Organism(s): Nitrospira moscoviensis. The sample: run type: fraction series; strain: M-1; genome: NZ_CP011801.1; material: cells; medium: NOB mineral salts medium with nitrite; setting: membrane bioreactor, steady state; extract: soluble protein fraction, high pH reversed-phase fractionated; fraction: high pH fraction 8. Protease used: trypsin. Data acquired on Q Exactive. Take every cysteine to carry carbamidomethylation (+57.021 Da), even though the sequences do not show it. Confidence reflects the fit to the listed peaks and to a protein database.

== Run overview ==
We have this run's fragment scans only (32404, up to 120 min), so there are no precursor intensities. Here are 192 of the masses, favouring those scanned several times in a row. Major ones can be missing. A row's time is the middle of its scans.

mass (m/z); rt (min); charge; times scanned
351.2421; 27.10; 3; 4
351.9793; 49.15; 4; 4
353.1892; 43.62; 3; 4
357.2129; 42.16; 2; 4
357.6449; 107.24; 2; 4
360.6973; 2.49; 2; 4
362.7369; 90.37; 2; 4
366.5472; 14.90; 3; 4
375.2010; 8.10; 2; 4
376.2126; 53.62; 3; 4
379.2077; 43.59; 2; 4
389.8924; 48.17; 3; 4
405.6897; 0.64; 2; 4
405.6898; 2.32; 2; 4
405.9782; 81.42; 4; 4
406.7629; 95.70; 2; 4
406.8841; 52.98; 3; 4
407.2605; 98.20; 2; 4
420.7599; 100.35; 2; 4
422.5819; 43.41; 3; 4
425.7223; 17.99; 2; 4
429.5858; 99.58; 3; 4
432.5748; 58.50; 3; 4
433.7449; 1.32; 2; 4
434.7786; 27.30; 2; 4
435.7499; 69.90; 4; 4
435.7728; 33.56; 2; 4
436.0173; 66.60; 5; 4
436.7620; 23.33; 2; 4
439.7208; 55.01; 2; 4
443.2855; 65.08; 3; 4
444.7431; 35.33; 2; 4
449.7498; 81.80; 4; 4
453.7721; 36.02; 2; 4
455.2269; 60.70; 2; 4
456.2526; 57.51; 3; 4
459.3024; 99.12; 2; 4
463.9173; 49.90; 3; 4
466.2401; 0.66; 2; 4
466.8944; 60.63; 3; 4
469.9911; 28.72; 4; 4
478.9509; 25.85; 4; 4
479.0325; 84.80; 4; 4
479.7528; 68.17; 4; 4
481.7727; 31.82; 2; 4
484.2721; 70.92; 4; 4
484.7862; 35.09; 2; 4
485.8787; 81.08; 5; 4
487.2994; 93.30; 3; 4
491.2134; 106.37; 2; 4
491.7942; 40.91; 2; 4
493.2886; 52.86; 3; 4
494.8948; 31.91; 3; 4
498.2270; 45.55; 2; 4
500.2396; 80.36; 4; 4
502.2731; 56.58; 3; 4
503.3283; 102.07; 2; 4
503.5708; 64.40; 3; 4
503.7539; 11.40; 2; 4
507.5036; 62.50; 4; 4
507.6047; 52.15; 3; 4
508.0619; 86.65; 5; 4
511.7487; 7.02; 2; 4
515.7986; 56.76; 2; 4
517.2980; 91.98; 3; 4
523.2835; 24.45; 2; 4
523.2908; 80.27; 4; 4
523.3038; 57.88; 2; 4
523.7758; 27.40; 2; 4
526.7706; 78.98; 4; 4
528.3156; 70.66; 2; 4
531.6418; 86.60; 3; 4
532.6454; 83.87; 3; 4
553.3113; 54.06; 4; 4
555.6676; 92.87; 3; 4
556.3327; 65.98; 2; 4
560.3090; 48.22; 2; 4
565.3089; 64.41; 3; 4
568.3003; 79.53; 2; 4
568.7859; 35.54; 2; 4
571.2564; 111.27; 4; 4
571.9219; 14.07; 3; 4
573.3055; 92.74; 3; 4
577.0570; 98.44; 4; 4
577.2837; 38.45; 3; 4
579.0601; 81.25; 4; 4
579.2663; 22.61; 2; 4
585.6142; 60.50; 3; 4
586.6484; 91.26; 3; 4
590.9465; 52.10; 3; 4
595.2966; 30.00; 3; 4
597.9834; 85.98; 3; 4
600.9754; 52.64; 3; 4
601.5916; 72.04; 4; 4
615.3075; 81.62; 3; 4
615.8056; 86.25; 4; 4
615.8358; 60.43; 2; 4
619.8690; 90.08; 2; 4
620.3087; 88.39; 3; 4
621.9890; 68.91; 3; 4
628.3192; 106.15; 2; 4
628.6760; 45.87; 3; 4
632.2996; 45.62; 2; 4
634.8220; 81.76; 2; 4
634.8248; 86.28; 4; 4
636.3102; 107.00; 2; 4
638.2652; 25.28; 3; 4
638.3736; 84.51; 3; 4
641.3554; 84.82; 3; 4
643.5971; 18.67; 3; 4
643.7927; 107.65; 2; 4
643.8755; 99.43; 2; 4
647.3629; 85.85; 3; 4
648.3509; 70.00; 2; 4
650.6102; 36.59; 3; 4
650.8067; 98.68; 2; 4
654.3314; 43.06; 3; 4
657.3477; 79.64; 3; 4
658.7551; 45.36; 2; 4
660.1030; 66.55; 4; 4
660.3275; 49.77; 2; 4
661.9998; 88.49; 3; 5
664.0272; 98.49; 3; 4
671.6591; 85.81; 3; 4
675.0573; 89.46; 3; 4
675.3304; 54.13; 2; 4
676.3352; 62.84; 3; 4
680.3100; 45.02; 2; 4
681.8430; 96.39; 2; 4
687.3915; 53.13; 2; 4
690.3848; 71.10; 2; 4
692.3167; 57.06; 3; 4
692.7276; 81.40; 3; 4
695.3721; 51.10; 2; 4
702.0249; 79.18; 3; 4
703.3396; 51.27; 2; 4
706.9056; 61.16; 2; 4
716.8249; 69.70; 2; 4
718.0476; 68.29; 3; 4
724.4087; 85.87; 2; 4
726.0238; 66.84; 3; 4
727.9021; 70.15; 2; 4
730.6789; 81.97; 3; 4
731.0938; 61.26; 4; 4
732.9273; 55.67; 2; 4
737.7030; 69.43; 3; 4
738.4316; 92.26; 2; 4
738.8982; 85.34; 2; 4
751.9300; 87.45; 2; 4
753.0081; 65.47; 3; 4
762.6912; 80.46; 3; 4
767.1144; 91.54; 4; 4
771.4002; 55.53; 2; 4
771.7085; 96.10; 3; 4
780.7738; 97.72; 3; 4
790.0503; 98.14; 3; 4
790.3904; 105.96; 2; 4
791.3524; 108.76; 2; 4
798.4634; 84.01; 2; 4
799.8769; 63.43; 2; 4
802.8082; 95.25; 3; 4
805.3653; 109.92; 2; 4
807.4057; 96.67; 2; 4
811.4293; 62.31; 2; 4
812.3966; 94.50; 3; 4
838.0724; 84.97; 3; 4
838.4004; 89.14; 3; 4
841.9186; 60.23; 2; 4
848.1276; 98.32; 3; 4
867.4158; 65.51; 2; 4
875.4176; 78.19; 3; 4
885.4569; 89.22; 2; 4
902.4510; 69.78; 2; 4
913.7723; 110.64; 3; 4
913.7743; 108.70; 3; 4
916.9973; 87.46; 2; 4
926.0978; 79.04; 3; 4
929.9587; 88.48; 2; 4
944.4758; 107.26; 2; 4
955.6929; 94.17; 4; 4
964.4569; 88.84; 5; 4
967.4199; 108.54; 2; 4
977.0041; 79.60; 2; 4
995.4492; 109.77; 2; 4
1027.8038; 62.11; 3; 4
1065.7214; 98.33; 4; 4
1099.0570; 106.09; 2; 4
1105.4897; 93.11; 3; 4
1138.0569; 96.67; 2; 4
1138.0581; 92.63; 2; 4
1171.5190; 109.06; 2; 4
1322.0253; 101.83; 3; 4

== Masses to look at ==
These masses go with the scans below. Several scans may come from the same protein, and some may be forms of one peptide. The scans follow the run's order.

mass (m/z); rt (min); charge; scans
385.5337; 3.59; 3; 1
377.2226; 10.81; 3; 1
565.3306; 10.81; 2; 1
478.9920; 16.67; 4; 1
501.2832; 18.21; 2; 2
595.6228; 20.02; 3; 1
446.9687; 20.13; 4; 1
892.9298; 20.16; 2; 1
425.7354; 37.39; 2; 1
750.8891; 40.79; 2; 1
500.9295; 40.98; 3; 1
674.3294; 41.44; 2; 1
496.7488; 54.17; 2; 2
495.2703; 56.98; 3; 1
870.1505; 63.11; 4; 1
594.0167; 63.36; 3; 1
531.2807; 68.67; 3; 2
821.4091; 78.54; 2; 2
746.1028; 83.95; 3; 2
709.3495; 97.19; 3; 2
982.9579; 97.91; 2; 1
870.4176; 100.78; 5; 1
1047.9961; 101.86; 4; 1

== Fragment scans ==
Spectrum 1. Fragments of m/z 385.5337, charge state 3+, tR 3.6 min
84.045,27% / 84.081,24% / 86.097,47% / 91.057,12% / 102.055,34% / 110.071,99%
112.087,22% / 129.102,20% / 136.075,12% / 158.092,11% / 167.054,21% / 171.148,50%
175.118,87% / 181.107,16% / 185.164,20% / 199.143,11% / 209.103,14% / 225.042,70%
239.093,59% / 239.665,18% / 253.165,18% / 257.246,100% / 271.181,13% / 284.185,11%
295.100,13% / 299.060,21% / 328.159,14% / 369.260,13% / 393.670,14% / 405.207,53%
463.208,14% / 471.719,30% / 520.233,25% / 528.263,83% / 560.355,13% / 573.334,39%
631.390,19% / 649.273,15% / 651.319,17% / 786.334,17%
Fragment annotation: 175.12 y1 +R; 405.21 y3 +TE; 520.23 y4 +D; 649.27 y5 +E; 786.33 y6 +H; 393.67 y6++; 471.72 y7++ +R; 528.26 y8++ +L; 369.26 b3 +VLR; 158.09 y1-NH3; 463.21 y7-NH3++; 185.16 a2; 84.05 immonium E-H2O; 86.10 immonium L/I; 102.06 immonium E; 110.07 immonium H; 112.09 immonium R-NH3
Best hit: VLRHEDTER (0.99)
From: peptide-methionine (R)-S-oxide reductase (msrB, A0A0K2GDQ0)

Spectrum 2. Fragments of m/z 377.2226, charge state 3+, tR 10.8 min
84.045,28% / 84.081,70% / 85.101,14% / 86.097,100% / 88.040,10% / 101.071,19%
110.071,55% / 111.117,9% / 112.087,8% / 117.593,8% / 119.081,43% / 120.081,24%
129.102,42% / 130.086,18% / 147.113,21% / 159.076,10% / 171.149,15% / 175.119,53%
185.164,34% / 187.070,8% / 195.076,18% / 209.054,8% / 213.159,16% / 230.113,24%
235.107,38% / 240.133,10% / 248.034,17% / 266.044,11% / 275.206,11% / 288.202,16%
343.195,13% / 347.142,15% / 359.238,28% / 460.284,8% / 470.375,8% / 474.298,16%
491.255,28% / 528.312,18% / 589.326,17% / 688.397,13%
Fragment annotation: 147.11 y1 +K; 275.21 y2 +K; 474.30 y4 +AQ; 589.33 y5 +D; 688.40 y6 +V; 230.11 b2 +TQ; 343.20 b3 +I; 129.10 y1-H2O; 130.09 y1-NH3; 84.05 immonium Q-NH3; 84.08 immonium K-NH3; 86.10 immonium L/I; 88.04 immonium D; 101.07 immonium Q
Best hit: TQIVVDAQKK (0.99)
From: Uncharacterized protein (NITMOv2_3625, A0A0K2GHC7)

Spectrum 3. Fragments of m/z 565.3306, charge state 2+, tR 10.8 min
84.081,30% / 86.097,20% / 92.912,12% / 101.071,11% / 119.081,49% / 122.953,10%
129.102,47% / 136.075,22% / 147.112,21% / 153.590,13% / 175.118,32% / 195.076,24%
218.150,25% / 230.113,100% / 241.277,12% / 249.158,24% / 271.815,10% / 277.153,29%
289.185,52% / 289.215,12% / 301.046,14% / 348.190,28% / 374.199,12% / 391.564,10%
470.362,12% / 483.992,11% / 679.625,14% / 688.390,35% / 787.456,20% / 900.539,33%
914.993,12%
The same neutral mass as scan 2, in a different charge state and at about the same time. Recurring here: that scan's b2, y1 and y6.
Fragment annotation: 147.11 y1 +K; 688.39 y6; 787.46 y7 +V; 900.54 y8 +I; 230.11 b2 +TQ; 129.10 y1-H2O; 84.08 immonium K-NH3; 86.10 immonium L/I; 101.07 immonium Q
Best hit: TQIVVDAQKK (0.90)
From: Uncharacterized protein (NITMOv2_3625, A0A0K2GHC7)

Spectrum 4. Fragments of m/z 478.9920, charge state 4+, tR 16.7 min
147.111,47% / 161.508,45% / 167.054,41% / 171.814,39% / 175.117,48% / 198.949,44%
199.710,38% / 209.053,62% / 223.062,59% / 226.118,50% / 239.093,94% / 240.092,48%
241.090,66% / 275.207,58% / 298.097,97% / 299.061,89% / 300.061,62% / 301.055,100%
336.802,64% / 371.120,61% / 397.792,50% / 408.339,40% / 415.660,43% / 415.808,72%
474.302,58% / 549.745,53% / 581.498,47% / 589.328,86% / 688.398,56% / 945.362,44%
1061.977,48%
Compared with scan 2, this peptide measures about 783.29 Da heavier. Shared peaks include that scan's y1, y2, y4, y5 and y6.
Fragment annotation: 147.11 y1 +K; 275.21 y2 +K; 474.30 y4 +AQ; 589.33 y5 +D; 688.40 y6 +V; 298.10 b2 +CH
Best hit: CHDGADKTQIVVDAQKK (0.90)
From: Uncharacterized protein (NITMOv2_3625, A0A0K2GHC7)

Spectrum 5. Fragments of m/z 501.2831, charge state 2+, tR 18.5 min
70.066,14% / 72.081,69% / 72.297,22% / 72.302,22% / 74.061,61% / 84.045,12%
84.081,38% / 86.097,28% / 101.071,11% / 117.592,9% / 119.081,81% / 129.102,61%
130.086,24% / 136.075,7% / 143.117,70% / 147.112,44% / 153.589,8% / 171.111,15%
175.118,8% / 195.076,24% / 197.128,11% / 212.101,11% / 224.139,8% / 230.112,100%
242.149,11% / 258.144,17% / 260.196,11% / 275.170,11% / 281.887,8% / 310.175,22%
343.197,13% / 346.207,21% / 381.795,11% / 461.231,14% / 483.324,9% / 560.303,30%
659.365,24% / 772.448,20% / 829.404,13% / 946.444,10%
Against scan 2, the neutral mass is about 128.09 Da lighter. Shared peaks include that scan's b2, b3 and y1. Moved by the same mass: scan 2's y4 to 346.21 (y3 here), y5 to 461.23 (y4 here), y6 to 560.30 (y5 here).
Fragment annotation: 147.11 y1 +K; 275.17 y2 +Q; 346.21 y3 +A; 461.23 y4 +D; 560.30 y5 +V; 659.37 y6 +V; 772.45 y7 +I; 230.11 b2 +TQ; 343.20 b3 +I; 129.10 y1-H2O; 130.09 y1-NH3; 258.14 y2-NH3; 212.10 b2-H2O; 74.06 a1; 242.15 internal QI; 72.08 immonium V; 84.05 immonium Q-NH3; 84.08 immonium K-NH3; 86.10 immonium L/I; 101.07 immonium Q
Best hit: TQIVVDAQK (0.99)
From: Uncharacterized protein (NITMOv2_3625, A0A0K2GHC7)

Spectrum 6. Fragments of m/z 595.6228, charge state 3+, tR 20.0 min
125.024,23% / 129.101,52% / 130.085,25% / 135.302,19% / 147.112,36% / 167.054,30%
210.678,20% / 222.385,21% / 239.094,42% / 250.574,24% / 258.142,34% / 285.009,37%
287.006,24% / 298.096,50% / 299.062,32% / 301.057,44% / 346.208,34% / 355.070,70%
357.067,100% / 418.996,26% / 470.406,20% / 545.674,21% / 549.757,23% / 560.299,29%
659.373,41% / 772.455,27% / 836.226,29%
Relative to scan 4, this peptide measures about 128.09 Da lighter. Shared peaks include scan 4's b2 and y1. Moved by the same mass: scan 4's y4 to 346.21 (y3 here), y6 to 560.30 (y5 here).
Fragment annotation: 147.11 y1 +K; 346.21 y3 +AQ; 560.30 y5 +VD; 659.37 y6 +V; 772.46 y7 +I; 298.10 b2 +CH; 129.10 y1-H2O; 130.09 y1-NH3; 258.14 y2-NH3
Best hit: CHDGADKTQIVVDAQK (0.90)
From: Uncharacterized protein (NITMOv2_3625, A0A0K2GHC7)

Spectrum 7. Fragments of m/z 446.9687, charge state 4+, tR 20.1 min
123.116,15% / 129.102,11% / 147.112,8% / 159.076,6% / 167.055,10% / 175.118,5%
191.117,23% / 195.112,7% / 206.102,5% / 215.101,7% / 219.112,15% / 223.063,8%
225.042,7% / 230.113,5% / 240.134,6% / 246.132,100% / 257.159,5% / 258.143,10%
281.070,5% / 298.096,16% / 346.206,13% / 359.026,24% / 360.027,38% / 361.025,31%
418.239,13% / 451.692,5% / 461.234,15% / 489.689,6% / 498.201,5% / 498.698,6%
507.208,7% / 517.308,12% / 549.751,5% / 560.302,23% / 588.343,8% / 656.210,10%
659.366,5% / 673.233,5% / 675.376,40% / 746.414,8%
Same neutral mass as scan 6, in a different charge state and at about the same time. Shared peaks include scan 6's b2, y1, y3, y5 and y6.
Fragment annotation: 147.11 y1 +K; 346.21 y3 +AQ; 461.23 y4 +D; 560.30 y5 +V; 659.37 y6 +V; 298.10 b2 +CH; 656.21 b6; 507.21 b9++ +KTQ; 129.10 y1-H2O; 257.16 y2-H2O; 258.14 y2-NH3; 498.20 b9-H2O++; 498.70 b9-NH3++
Best hit: CHDGADKTQIVVDAQK (0.99)
From: Uncharacterized protein (NITMOv2_3625, A0A0K2GHC7)

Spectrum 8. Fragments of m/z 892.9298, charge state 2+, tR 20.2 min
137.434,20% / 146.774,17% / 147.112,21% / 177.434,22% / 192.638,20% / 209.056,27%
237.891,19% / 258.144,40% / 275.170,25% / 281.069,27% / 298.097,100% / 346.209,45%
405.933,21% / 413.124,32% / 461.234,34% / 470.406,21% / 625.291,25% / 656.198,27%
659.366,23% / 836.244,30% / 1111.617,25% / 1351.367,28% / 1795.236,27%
Same neutral mass as scan 7, at another charge and at about the same time. Shared peaks include scan 7's b2, b6, y1, y3, y4 and y6.
Fragment annotation: 147.11 y1 +K; 275.17 y2 +Q; 346.21 y3 +A; 461.23 y4 +D; 659.37 y6 +VV; 298.10 b2 +CH; 413.12 b3 +D; 656.20 b6 +GAD; 258.14 y2-NH3
Best hit: CHDGADKTQIVVDAQK (0.99)
From: Uncharacterized protein (NITMOv2_3625, A0A0K2GHC7)

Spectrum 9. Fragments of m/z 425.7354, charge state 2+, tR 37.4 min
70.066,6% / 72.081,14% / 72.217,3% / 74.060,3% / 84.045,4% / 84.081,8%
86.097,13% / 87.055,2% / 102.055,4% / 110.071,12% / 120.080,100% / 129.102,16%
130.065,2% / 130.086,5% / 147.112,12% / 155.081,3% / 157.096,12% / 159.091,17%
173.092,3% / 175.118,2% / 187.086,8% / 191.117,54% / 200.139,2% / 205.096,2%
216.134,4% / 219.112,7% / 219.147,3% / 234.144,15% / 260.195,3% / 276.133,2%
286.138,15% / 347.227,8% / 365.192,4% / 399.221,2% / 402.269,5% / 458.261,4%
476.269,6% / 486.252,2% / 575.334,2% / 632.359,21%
Fragment annotation: 147.11 y1 +K; 234.14 y2 +S; 347.23 y3 +L; 476.27 y4 +E; 575.33 y5 +V; 632.36 y6 +G; 219.11 b2 +AF; 276.13 b3 +G; 129.10 y1-H2O; 130.09 y1-NH3; 216.13 y2-H2O; 458.26 y4-H2O; 191.12 a2; 157.10 internal GV; 205.10 internal FG; 286.14 internal GVE; 399.22 internal GVEL; 72.08 immonium V; 84.05 immonium E-H2O; 84.08 immonium K-NH3; 86.10 immonium L/I; 102.06 immonium E; 120.08 immonium F
Best hit: AFGVELSK (0.99)
From: Uncharacterized protein (NITMOv2_3625, A0A0K2GHC7)

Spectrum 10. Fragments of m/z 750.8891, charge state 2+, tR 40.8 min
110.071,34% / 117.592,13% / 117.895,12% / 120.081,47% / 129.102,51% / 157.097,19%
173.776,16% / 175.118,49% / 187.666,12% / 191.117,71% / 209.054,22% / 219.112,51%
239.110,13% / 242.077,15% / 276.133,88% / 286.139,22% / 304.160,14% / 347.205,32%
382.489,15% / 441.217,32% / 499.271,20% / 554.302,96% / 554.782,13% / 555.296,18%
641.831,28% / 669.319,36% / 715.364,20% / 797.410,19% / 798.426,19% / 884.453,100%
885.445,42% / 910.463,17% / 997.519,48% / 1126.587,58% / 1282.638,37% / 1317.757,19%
Relative to scan 9, the neutral mass is about 650.31 Da heavier. Shared peaks include scan 9's b2 and b3. Shifted by that mass: scan 9's y2 to 884.45 (y7 here), y4 to 1126.59 (y9 here).
Fragment annotation: 175.12 y1 +R; 304.16 y2 +E; 441.22 y3 +H; 554.30 y4 +I; 669.32 y5 +D; 884.45 y7 +SK; 499.27 y8++ +L; 1126.59 y9 +E; 641.83 y11++ +GV; 715.36 y12++ +F; 219.11 b2 +AF; 276.13 b3 +G; 554.78 y9-H2O++; 191.12 a2; 129.10 internal GV-CO; 157.10 internal GV; 286.14 internal GVE; 110.07 immonium H; 120.08 immonium F
Best hit: AFGVELSKDIHER (0.99)
From: Uncharacterized protein (NITMOv2_3625, A0A0K2GHC7)

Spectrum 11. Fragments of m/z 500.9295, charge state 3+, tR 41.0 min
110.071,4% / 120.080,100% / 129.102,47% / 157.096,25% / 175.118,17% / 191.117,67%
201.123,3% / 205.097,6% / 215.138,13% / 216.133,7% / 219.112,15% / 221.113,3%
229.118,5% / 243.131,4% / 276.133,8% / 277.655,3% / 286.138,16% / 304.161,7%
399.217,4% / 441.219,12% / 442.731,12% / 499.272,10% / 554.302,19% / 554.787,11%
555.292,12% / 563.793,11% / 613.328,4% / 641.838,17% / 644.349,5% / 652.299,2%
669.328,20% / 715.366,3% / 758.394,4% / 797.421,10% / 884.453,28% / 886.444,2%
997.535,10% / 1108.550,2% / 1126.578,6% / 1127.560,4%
Same neutral mass as scan 10, in a different charge state and at about the same time. Recurring here: that scan's y3, y4, y5, y7, y8++, y9, y11++ and y12++.
Fragment annotation: 175.12 y1 +R; 304.16 y2 +E; 441.22 y3 +H; 221.11 y3++; 554.30 y4 +I; 277.66 y4++; 669.33 y5 +D; 797.42 y6 +K; 399.22 y6++; 884.45 y7 +S; 442.73 y7++; 997.54 y8 +L; 499.27 y8++; 1126.58 y9 +E; 563.79 y9++; 613.33 y10++ +V; 641.84 y11++ +G; 715.37 y12++ +F; 219.11 b2 +AF; 276.13 b3 +G; 652.30 y5-NH3; 554.79 y9-H2O++; 191.12 a2; 129.10 internal GV-CO; 157.10 internal GV; 201.12 internal LS; 205.10 internal FG; 215.14 internal EL-CO; 216.13 internal SK; 229.12 internal VE; 243.13 internal EL; 286.14 internal GVE; 110.07 immonium H; 120.08 immonium F; 555.29 y9-H2O++ M+1
Best hit: AFGVELSKDIHER (0.99)
From: Uncharacterized protein (NITMOv2_3625, A0A0K2GHC7)

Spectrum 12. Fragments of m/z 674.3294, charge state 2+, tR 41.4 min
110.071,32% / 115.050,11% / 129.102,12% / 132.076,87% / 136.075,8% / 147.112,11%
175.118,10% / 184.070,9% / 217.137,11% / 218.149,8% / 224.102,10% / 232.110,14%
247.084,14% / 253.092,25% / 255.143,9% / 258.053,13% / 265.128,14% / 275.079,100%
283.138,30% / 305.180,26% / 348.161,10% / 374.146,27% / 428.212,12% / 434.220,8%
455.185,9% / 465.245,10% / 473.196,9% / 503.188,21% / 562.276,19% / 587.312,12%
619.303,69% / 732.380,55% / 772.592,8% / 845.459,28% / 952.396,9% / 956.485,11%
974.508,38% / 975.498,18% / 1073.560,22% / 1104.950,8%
Fragment annotation: 147.11 y1 +K; 218.15 y2 +A; 305.18 y3 +S; 434.22 y4 +E; 562.28 y6 +GA; 619.30 y7 +G; 732.38 y8 +L; 845.46 y9 +L; 974.51 y10 +E; 1073.56 y11 +V; 275.08 b2 +NC; 374.15 b3 +V; 503.19 b4 +E; 129.10 y1-H2O; 956.49 y10-H2O; 258.05 b2-NH3; 247.08 a2; 115.05 internal GG
Best hit: NCVELLGGAESAK (0.99)
From: uroporphyrinogen-III C-methyltransferase (hemD, A0A0K2GBE6)

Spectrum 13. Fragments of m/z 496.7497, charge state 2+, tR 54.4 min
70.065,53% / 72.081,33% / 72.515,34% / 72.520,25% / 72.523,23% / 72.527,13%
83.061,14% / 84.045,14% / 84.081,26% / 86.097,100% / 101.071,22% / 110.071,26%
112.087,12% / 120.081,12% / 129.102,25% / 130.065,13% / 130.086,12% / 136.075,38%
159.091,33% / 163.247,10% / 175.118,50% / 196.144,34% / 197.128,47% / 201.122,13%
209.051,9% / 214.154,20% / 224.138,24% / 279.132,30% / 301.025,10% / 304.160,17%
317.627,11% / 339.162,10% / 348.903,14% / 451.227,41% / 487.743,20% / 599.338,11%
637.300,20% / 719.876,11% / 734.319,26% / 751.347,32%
Fragment annotation: 175.12 y1 +R; 304.16 y2 +E; 451.23 y3 +F; 637.30 y4 +W; 751.35 y5 +N; 734.32 y5-NH3; 224.14 b2-H2O; 339.16 b3-NH3; 101.07 a1; 214.15 a2; 487.74 p-H2O++; 84.05 immonium E-H2O; 86.10 immonium L/I; 112.09 immonium R-NH3; 120.08 immonium F; 159.09 immonium W
Best hit: QLNWFER (0.99)
From: uroporphyrinogen-III C-methyltransferase (hemD, A0A0K2GBE6)

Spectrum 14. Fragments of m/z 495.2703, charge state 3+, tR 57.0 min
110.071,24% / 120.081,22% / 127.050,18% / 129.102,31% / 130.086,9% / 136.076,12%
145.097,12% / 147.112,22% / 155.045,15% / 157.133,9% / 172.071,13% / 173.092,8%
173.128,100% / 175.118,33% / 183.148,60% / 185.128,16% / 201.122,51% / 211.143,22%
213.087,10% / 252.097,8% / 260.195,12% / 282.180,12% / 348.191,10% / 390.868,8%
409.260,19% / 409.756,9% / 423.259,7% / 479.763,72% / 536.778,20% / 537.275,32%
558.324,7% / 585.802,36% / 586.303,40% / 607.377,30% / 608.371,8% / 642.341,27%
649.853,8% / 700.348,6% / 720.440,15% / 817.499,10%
Fragment annotation: 175.12 y1 +R; 479.76 y8++; 537.28 y9++ +D; 585.80 y10++ +P; 390.87 y10+++; 642.34 y11++ +L; 201.12 b2 +TV; 700.35 y5-NH3; 173.13 a2; 183.15 internal LP-CO; 211.14 internal LP; 213.09 internal PD; 586.30 y10++ M+1
Best hit: TVLPDAGIEAWRR (0.90)
From: uroporphyrinogen-III C-methyltransferase (hemD, A0A0K2GBE6)

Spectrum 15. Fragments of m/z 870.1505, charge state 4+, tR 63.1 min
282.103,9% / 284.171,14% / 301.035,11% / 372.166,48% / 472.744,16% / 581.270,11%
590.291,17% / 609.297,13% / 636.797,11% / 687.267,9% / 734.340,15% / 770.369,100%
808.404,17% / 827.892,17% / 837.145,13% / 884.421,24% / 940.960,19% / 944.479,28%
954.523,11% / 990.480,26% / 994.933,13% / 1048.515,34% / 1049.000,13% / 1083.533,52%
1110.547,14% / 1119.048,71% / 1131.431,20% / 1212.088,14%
Fragment annotation: 284.17 y2 +HK; 734.34 y6; 944.48 y8 +PL; 472.74 y8++; 581.27 b10++; 636.80 b11-NH3++; 770.37 b14-NH3++
Best hit: AFTNPLHENHQPGIYHCAGCDLPLFSSEHK at M+1 (0.60)
From: peptide-methionine (R)-S-oxide reductase (msrB, A0A0K2GDQ0), if the peptide is right

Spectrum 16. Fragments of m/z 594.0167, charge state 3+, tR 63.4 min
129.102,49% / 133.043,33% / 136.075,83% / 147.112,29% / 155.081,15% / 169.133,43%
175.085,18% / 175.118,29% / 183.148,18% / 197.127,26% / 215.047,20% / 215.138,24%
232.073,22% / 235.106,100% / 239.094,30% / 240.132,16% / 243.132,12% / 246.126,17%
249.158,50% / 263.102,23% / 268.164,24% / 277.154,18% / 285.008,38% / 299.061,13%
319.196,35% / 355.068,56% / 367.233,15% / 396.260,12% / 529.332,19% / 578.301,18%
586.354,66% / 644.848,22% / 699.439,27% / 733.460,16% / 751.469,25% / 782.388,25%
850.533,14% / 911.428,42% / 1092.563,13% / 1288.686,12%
Fragment annotation: 147.11 y1 +K; 319.20 y3 +TA; 529.33 y5 +PI; 586.35 y6 +G; 699.44 y7 +I; 243.13 b2 +EL; 751.47 b7; 850.53 b8 +V; 129.10 y1-H2O; 733.46 b7-H2O; 367.23 b7-H2O++; 215.14 a2; 268.16 internal PVA; 396.26 internal KPVA; 133.04 immonium C(cam)
Best hit: ELLKPVAVACIGPITAK (0.99)
From: uroporphyrinogen-III C-methyltransferase (hemD, A0A0K2GBE6)

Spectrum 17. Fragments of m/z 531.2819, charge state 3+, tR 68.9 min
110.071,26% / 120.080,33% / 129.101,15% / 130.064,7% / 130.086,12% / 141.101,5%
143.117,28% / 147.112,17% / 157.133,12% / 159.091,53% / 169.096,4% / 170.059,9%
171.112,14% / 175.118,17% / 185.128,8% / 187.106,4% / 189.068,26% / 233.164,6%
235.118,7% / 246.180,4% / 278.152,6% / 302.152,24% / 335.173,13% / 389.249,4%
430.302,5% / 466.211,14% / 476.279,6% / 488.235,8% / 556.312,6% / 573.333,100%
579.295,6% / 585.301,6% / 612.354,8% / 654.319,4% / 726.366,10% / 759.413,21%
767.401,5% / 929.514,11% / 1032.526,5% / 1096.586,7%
Fragment annotation: 147.11 y1 +K; 278.15 y2 +M; 335.17 y3 +G; 466.21 y4 +M; 579.30 y5 +L; 726.37 y6 +F; 1096.59 y10; 185.13 b2 +LA; 654.32 b7; 767.40 b8 +L; 129.10 y1-H2O; 130.09 y1-NH3; 157.13 a2; 110.07 immonium H; 120.08 immonium F
Best hit: LASSHGTLVFLMGMK (0.99)
From: uroporphyrinogen-III C-methyltransferase (hemD, A0A0K2GBE6)
Further peaks fit a co-eluting peptide: MGLWPSLTR (2+), giving 175.12 y1; 189.07 b2; 302.15 b3; 389.25 y3; 476.28 y4; 573.33 y5; 759.41 y6; 929.51 y8

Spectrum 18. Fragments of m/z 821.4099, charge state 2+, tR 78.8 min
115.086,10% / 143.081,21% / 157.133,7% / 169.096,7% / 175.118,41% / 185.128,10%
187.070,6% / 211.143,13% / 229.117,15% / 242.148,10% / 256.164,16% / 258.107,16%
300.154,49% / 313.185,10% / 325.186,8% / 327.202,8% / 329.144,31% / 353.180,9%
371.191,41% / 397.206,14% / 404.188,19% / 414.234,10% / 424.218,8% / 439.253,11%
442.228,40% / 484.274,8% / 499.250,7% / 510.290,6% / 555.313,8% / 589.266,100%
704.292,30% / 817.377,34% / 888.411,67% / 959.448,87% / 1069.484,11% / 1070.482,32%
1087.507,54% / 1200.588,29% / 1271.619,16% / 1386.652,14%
Fragment annotation: 175.12 y1 +R; 404.19 y4 +GGD; 589.27 y6 +GQ; 704.29 y7 +D; 817.38 y8 +L; 888.41 y9 +A; 959.45 y10 +A; 1087.51 y11 +Q; 1200.59 y12 +L; 1271.62 y13 +A; 1386.65 y14 +D; 143.08 b2 +AA; 256.16 b3 +L; 371.19 b4 +D; 442.23 b5 +A; 555.31 b6 +L; 1070.48 y11-NH3; 353.18 b4-H2O; 424.22 b5-H2O; 115.09 a2; 414.23 a5; 157.13 internal AL-CO; 185.13 internal AL; 187.07 internal DA; 229.12 internal LD; 242.15 internal LQ; 300.15 internal ALD; 313.19 internal ALQ
Best hit: AALDALQAALDGQGGDR (0.99)
From: Uncharacterized protein (NITMOv2_3625, A0A0K2GHC7)

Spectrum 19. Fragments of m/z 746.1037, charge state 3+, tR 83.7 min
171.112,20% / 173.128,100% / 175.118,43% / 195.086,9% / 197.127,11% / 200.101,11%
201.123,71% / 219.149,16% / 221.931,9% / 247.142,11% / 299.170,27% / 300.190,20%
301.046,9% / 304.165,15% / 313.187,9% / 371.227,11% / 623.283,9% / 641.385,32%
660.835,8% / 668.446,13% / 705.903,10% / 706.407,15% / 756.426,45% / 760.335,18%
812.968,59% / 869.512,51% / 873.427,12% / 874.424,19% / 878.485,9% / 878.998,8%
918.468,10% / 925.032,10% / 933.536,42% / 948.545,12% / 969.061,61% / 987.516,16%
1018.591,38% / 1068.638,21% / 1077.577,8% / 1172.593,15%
Fragment annotation: 175.12 y1 +R; 668.45 y6; 1068.64 y10; 641.39 y12++ +GR; 705.90 y13++ +E; 756.43 y14++ +T; 812.97 y15++ +L; 869.51 y16++ +L; 933.54 y17++ +Q; 969.06 y18++ +A; 1018.59 y19++ +V; 201.12 b2 +SI; 300.19 b3 +V; 371.23 b4 +A; 925.03 y17-NH3++; 173.13 a2; 171.11 internal VA; 197.13 internal PV; 200.10 internal AQ; 299.17 internal VAQ; 313.19 internal AQL; 706.41 y13++ M+1
Best hit: SIVAQLLTEGRPTTTPVAIIR (0.99)
From: uroporphyrinogen-III C-methyltransferase (hemD, A0A0K2GBE6)

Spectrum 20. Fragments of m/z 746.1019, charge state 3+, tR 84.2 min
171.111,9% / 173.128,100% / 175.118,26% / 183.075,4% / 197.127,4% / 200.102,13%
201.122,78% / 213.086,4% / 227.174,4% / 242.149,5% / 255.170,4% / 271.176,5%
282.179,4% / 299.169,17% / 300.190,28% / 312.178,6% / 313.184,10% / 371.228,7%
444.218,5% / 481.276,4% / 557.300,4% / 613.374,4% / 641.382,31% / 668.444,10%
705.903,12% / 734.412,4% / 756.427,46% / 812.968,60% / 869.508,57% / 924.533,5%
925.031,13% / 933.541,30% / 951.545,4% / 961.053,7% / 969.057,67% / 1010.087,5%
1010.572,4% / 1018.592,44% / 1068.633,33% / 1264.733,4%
Same precursor as scan 19 and at about the same time. The peaks in common include scan 19's y12++, y13++, y14++, y15++, y16++, y17++, y18++ and y19++.
Fragment annotation: 175.12 y1 +R; 668.44 y6; 1068.63 y10; 641.38 y12++ +GR; 705.90 y13++ +E; 756.43 y14++ +T; 812.97 y15++ +L; 869.51 y16++ +L; 933.54 y17++ +Q; 969.06 y18++ +A; 1018.59 y19++ +V; 201.12 b2 +SI; 300.19 b3 +V; 371.23 b4 +A; 734.41 b14++; 271.18 y2-NH3; 1264.73 y12-NH3; 924.53 y17-H2O++; 925.03 y17-NH3++; 1010.09 y19-NH3++; 282.18 b3-H2O; 481.28 b5-H2O; 173.13 a2; 171.11 internal VA; 197.13 internal PV; 200.10 internal AQ; 227.17 internal LL; 242.15 internal QL; 299.17 internal VAQ; 313.18 internal AQL; 444.22 internal TEGR
Best hit: SIVAQLLTEGRPTTTPVAIIR (0.99)
From: uroporphyrinogen-III C-methyltransferase (hemD, A0A0K2GBE6)

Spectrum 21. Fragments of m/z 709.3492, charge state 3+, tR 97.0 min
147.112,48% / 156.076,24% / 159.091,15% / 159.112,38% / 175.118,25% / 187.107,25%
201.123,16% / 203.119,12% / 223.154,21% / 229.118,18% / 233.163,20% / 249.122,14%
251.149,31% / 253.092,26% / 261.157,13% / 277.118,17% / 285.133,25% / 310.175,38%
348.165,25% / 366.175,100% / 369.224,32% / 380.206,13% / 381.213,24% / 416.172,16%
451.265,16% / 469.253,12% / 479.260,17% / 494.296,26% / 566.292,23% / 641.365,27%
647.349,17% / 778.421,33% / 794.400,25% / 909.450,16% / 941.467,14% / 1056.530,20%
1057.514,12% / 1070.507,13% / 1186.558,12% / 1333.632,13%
Fragment annotation: 147.11 y1 +K; 310.18 y2 +Y; 381.21 y3 +A; 494.30 y4 +L; 641.37 y5 +F; 778.42 y6 +H; 1056.53 y8 +FM; 229.12 b2 +LD; 366.18 b3 +H; 479.26 b4 +L; 566.29 b5 +S; 794.40 b7 +VE; 941.47 b8 +F; 1070.51 b9 +E; 348.17 b3-H2O; 647.35 b6-H2O; 201.12 a2; 451.27 a4; 159.11 internal SV-CO; 187.11 internal SV; 223.15 internal HL-CO; 233.16 internal FL-CO; 249.12 internal EF-CO; 251.15 internal HL; 253.09 internal DH; 261.16 internal FL; 277.12 internal EF; 285.13 internal HF; 416.17 internal FMH; 469.25 internal HFLA
Best hit: LDHLSVEFEFMHFLAYK (0.99)
From: Uncharacterized protein (NITMOv2_3625, A0A0K2GHC7)

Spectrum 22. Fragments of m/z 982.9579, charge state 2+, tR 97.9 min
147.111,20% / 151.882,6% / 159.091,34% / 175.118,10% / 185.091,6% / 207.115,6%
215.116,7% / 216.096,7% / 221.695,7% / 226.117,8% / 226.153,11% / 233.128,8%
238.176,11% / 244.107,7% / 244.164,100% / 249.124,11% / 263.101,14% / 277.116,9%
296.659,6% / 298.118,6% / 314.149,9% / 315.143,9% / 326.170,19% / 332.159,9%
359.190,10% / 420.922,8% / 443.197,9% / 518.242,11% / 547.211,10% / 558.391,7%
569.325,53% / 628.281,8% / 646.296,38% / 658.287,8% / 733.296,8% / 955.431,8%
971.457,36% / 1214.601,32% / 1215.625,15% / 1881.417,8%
Fragment annotation: 147.11 y1 +K; 244.16 y2 +P; 359.19 y3 +D; 569.33 y5 +PI; 1214.60 y10; 263.10 b2 +FD; 226.15 y2-H2O; 547.21 b6-H2O; 733.30 b7-H2O; 185.09 internal PS; 216.10 internal GTG; 226.12 internal QP; 244.11 internal GW; 314.15 internal PSF-H2O; 315.14 internal WQ; 326.17 internal PID; 332.16 internal PSF; 646.30 internal PSFWQ; 159.09 immonium W
Best hit: FDSGTGWPSFWQPIDPK (0.90)
From: peptide-methionine (R)-S-oxide reductase (msrB, A0A0K2GDQ0)

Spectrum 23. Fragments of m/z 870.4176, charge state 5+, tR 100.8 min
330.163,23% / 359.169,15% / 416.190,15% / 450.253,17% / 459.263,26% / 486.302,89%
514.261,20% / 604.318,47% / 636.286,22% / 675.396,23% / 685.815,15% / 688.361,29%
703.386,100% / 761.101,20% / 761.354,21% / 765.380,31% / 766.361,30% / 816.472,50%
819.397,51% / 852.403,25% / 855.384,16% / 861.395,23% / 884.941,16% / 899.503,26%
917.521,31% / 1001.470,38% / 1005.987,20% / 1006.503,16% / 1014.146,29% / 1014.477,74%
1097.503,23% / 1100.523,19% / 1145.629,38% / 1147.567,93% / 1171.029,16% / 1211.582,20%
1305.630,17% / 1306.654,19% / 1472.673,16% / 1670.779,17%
Fragment annotation: 514.26 y4; 1001.47 y9; 1100.52 y10 +V; 1670.78 y15; 1097.50 y20++; 1171.03 y21++ +F; 852.40 y23+++ +TL; 1472.67 y26++ +PYE; 1014.48 y27+++ +P; 604.32 b5; 703.39 b6 +V; 816.47 b7 +I; 917.52 b8 +T; 459.26 b8++; 1145.63 b10 +LD; 899.50 b8-H2O; 450.25 b8-H2O++; 1211.58 b21-H2O++; 675.40 a6; 330.16 internal TLD
Best hit: RVFSNVITLDCPPYETLFGN[+0.9840]DHVFAQSHVMGDIAGFYK at M+2 (0.80); or RVFSNVITLDCPPYETLFGNDHVFAQ[+0.9840]SHVMGDIAGFYK at M+2 (0.05)
From: Uncharacterized protein (NITMOv2_3625, A0A0K2GHC7)

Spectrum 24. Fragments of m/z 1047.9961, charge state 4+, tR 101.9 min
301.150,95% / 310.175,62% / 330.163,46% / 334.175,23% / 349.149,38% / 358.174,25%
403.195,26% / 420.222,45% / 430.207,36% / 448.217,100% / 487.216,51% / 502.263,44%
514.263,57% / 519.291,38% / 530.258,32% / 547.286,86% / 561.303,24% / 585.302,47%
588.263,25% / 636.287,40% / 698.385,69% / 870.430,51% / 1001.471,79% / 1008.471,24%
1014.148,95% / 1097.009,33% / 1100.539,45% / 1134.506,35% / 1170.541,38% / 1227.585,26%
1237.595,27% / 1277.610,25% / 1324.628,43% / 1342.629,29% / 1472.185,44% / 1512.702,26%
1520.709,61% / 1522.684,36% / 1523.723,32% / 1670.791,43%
Fragment annotation: 310.18 y2 +YK; 514.26 y4 +GF; 585.30 y5 +A; 698.39 y6 +I; 870.43 y8 +GD; 1001.47 y9 +M; 1100.54 y10 +V; 1237.60 y11 +H; 1324.63 y12 +S; 1523.72 y14 +AQ; 1670.79 y15 +F; 1097.01 y20++; 1170.54 y21++ +F; 1277.61 y23++ +TL; 1472.19 y26++ +PYE; 1520.71 y27++ +P; 1014.15 y27+++; 334.18 b3 +VFS; 448.22 b4 +N; 547.29 b5 +V; 430.21 b4-H2O; 530.26 b5-NH3; 420.22 a4; 519.29 a5; 301.15 internal SNV; 330.16 internal TLD; 349.15 internal FSN; 358.17 internal PPY; 487.22 internal PPYE; 588.26 internal PPYET
Best hit: VFSNVITLDCPPYETLFGNDHVFAQSHVMGDIAGFYK (0.99)
From: Uncharacterized protein (NITMOv2_3625, A0A0K2GHC7)

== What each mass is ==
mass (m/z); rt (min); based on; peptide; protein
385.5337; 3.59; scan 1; VLRHEDTER; msrB
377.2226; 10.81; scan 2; TQIVVDAQKK; Uncharacterized protein (A0A0K2GHC7)
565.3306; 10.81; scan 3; TQIVVDAQKK; Uncharacterized protein (A0A0K2GHC7)
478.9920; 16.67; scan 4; CHDGADKTQIVVDAQKK; Uncharacterized protein (A0A0K2GHC7)
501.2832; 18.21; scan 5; TQIVVDAQK; Uncharacterized protein (A0A0K2GHC7)
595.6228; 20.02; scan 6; CHDGADKTQIVVDAQK; Uncharacterized protein (A0A0K2GHC7)
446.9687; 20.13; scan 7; CHDGADKTQIVVDAQK; Uncharacterized protein (A0A0K2GHC7)
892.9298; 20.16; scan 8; CHDGADKTQIVVDAQK; Uncharacterized protein (A0A0K2GHC7)
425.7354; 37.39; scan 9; AFGVELSK; Uncharacterized protein (A0A0K2GHC7)
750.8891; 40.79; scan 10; AFGVELSKDIHER; Uncharacterized protein (A0A0K2GHC7)
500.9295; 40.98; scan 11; AFGVELSKDIHER; Uncharacterized protein (A0A0K2GHC7)
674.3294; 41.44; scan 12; NCVELLGGAESAK; hemD
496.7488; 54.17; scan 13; QLNWFER; hemD
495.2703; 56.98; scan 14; TVLPDAGIEAWRR; hemD
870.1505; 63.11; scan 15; AFTNPLHENHQPGIYHCAGCDLPLFSSEHK at M+1 (uncertain); msrB, if the peptide is right
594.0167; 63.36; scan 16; ELLKPVAVACIGPITAK; hemD
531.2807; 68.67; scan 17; LASSHGTLVFLMGMK; hemD
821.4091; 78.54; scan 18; AALDALQAALDGQGGDR; Uncharacterized protein (A0A0K2GHC7)
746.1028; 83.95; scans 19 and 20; SIVAQLLTEGRPTTTPVAIIR; hemD
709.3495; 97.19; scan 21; LDHLSVEFEFMHFLAYK; Uncharacterized protein (A0A0K2GHC7)
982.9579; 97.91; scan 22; FDSGTGWPSFWQPIDPK; msrB
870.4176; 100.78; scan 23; RVFSNVITLDCPPYETLFGN[+0.9840]DHVFAQSHVMGDIAGFYK at M+2 (uncertain); Uncharacterized protein (A0A0K2GHC7)
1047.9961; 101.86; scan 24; VFSNVITLDCPPYETLFGNDHVFAQSHVMGDIAGFYK; Uncharacterized protein (A0A0K2GHC7)

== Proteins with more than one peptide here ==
- Scans 1 and 22: 2 peptides of peptide-methionine (R)-S-oxide reductase (msrB, A0A0K2GDQ0). These scans cover residues 31-39 and 70-86 of its 139 residues. Scan 15 may belong here too.
- Scans 2, 3, 4, 5, 6, 7, 8, 9, 10, 11, 18, 21, 23 and 24: 10 peptides of Uncharacterized protein (NITMOv2_3625, A0A0K2GHC7). These scans cover residues 84-100, 137-204 and 210-226 of its 337 residues.
- Scans 12, 13, 14, 16, 17, 19 and 20: 6 peptides of uroporphyrinogen-III C-methyltransferase (hemD, A0A0K2GBE6). These scans cover residues 166-180, 184-204, 247-253, 419-431 and 451-480 of its 521 residues.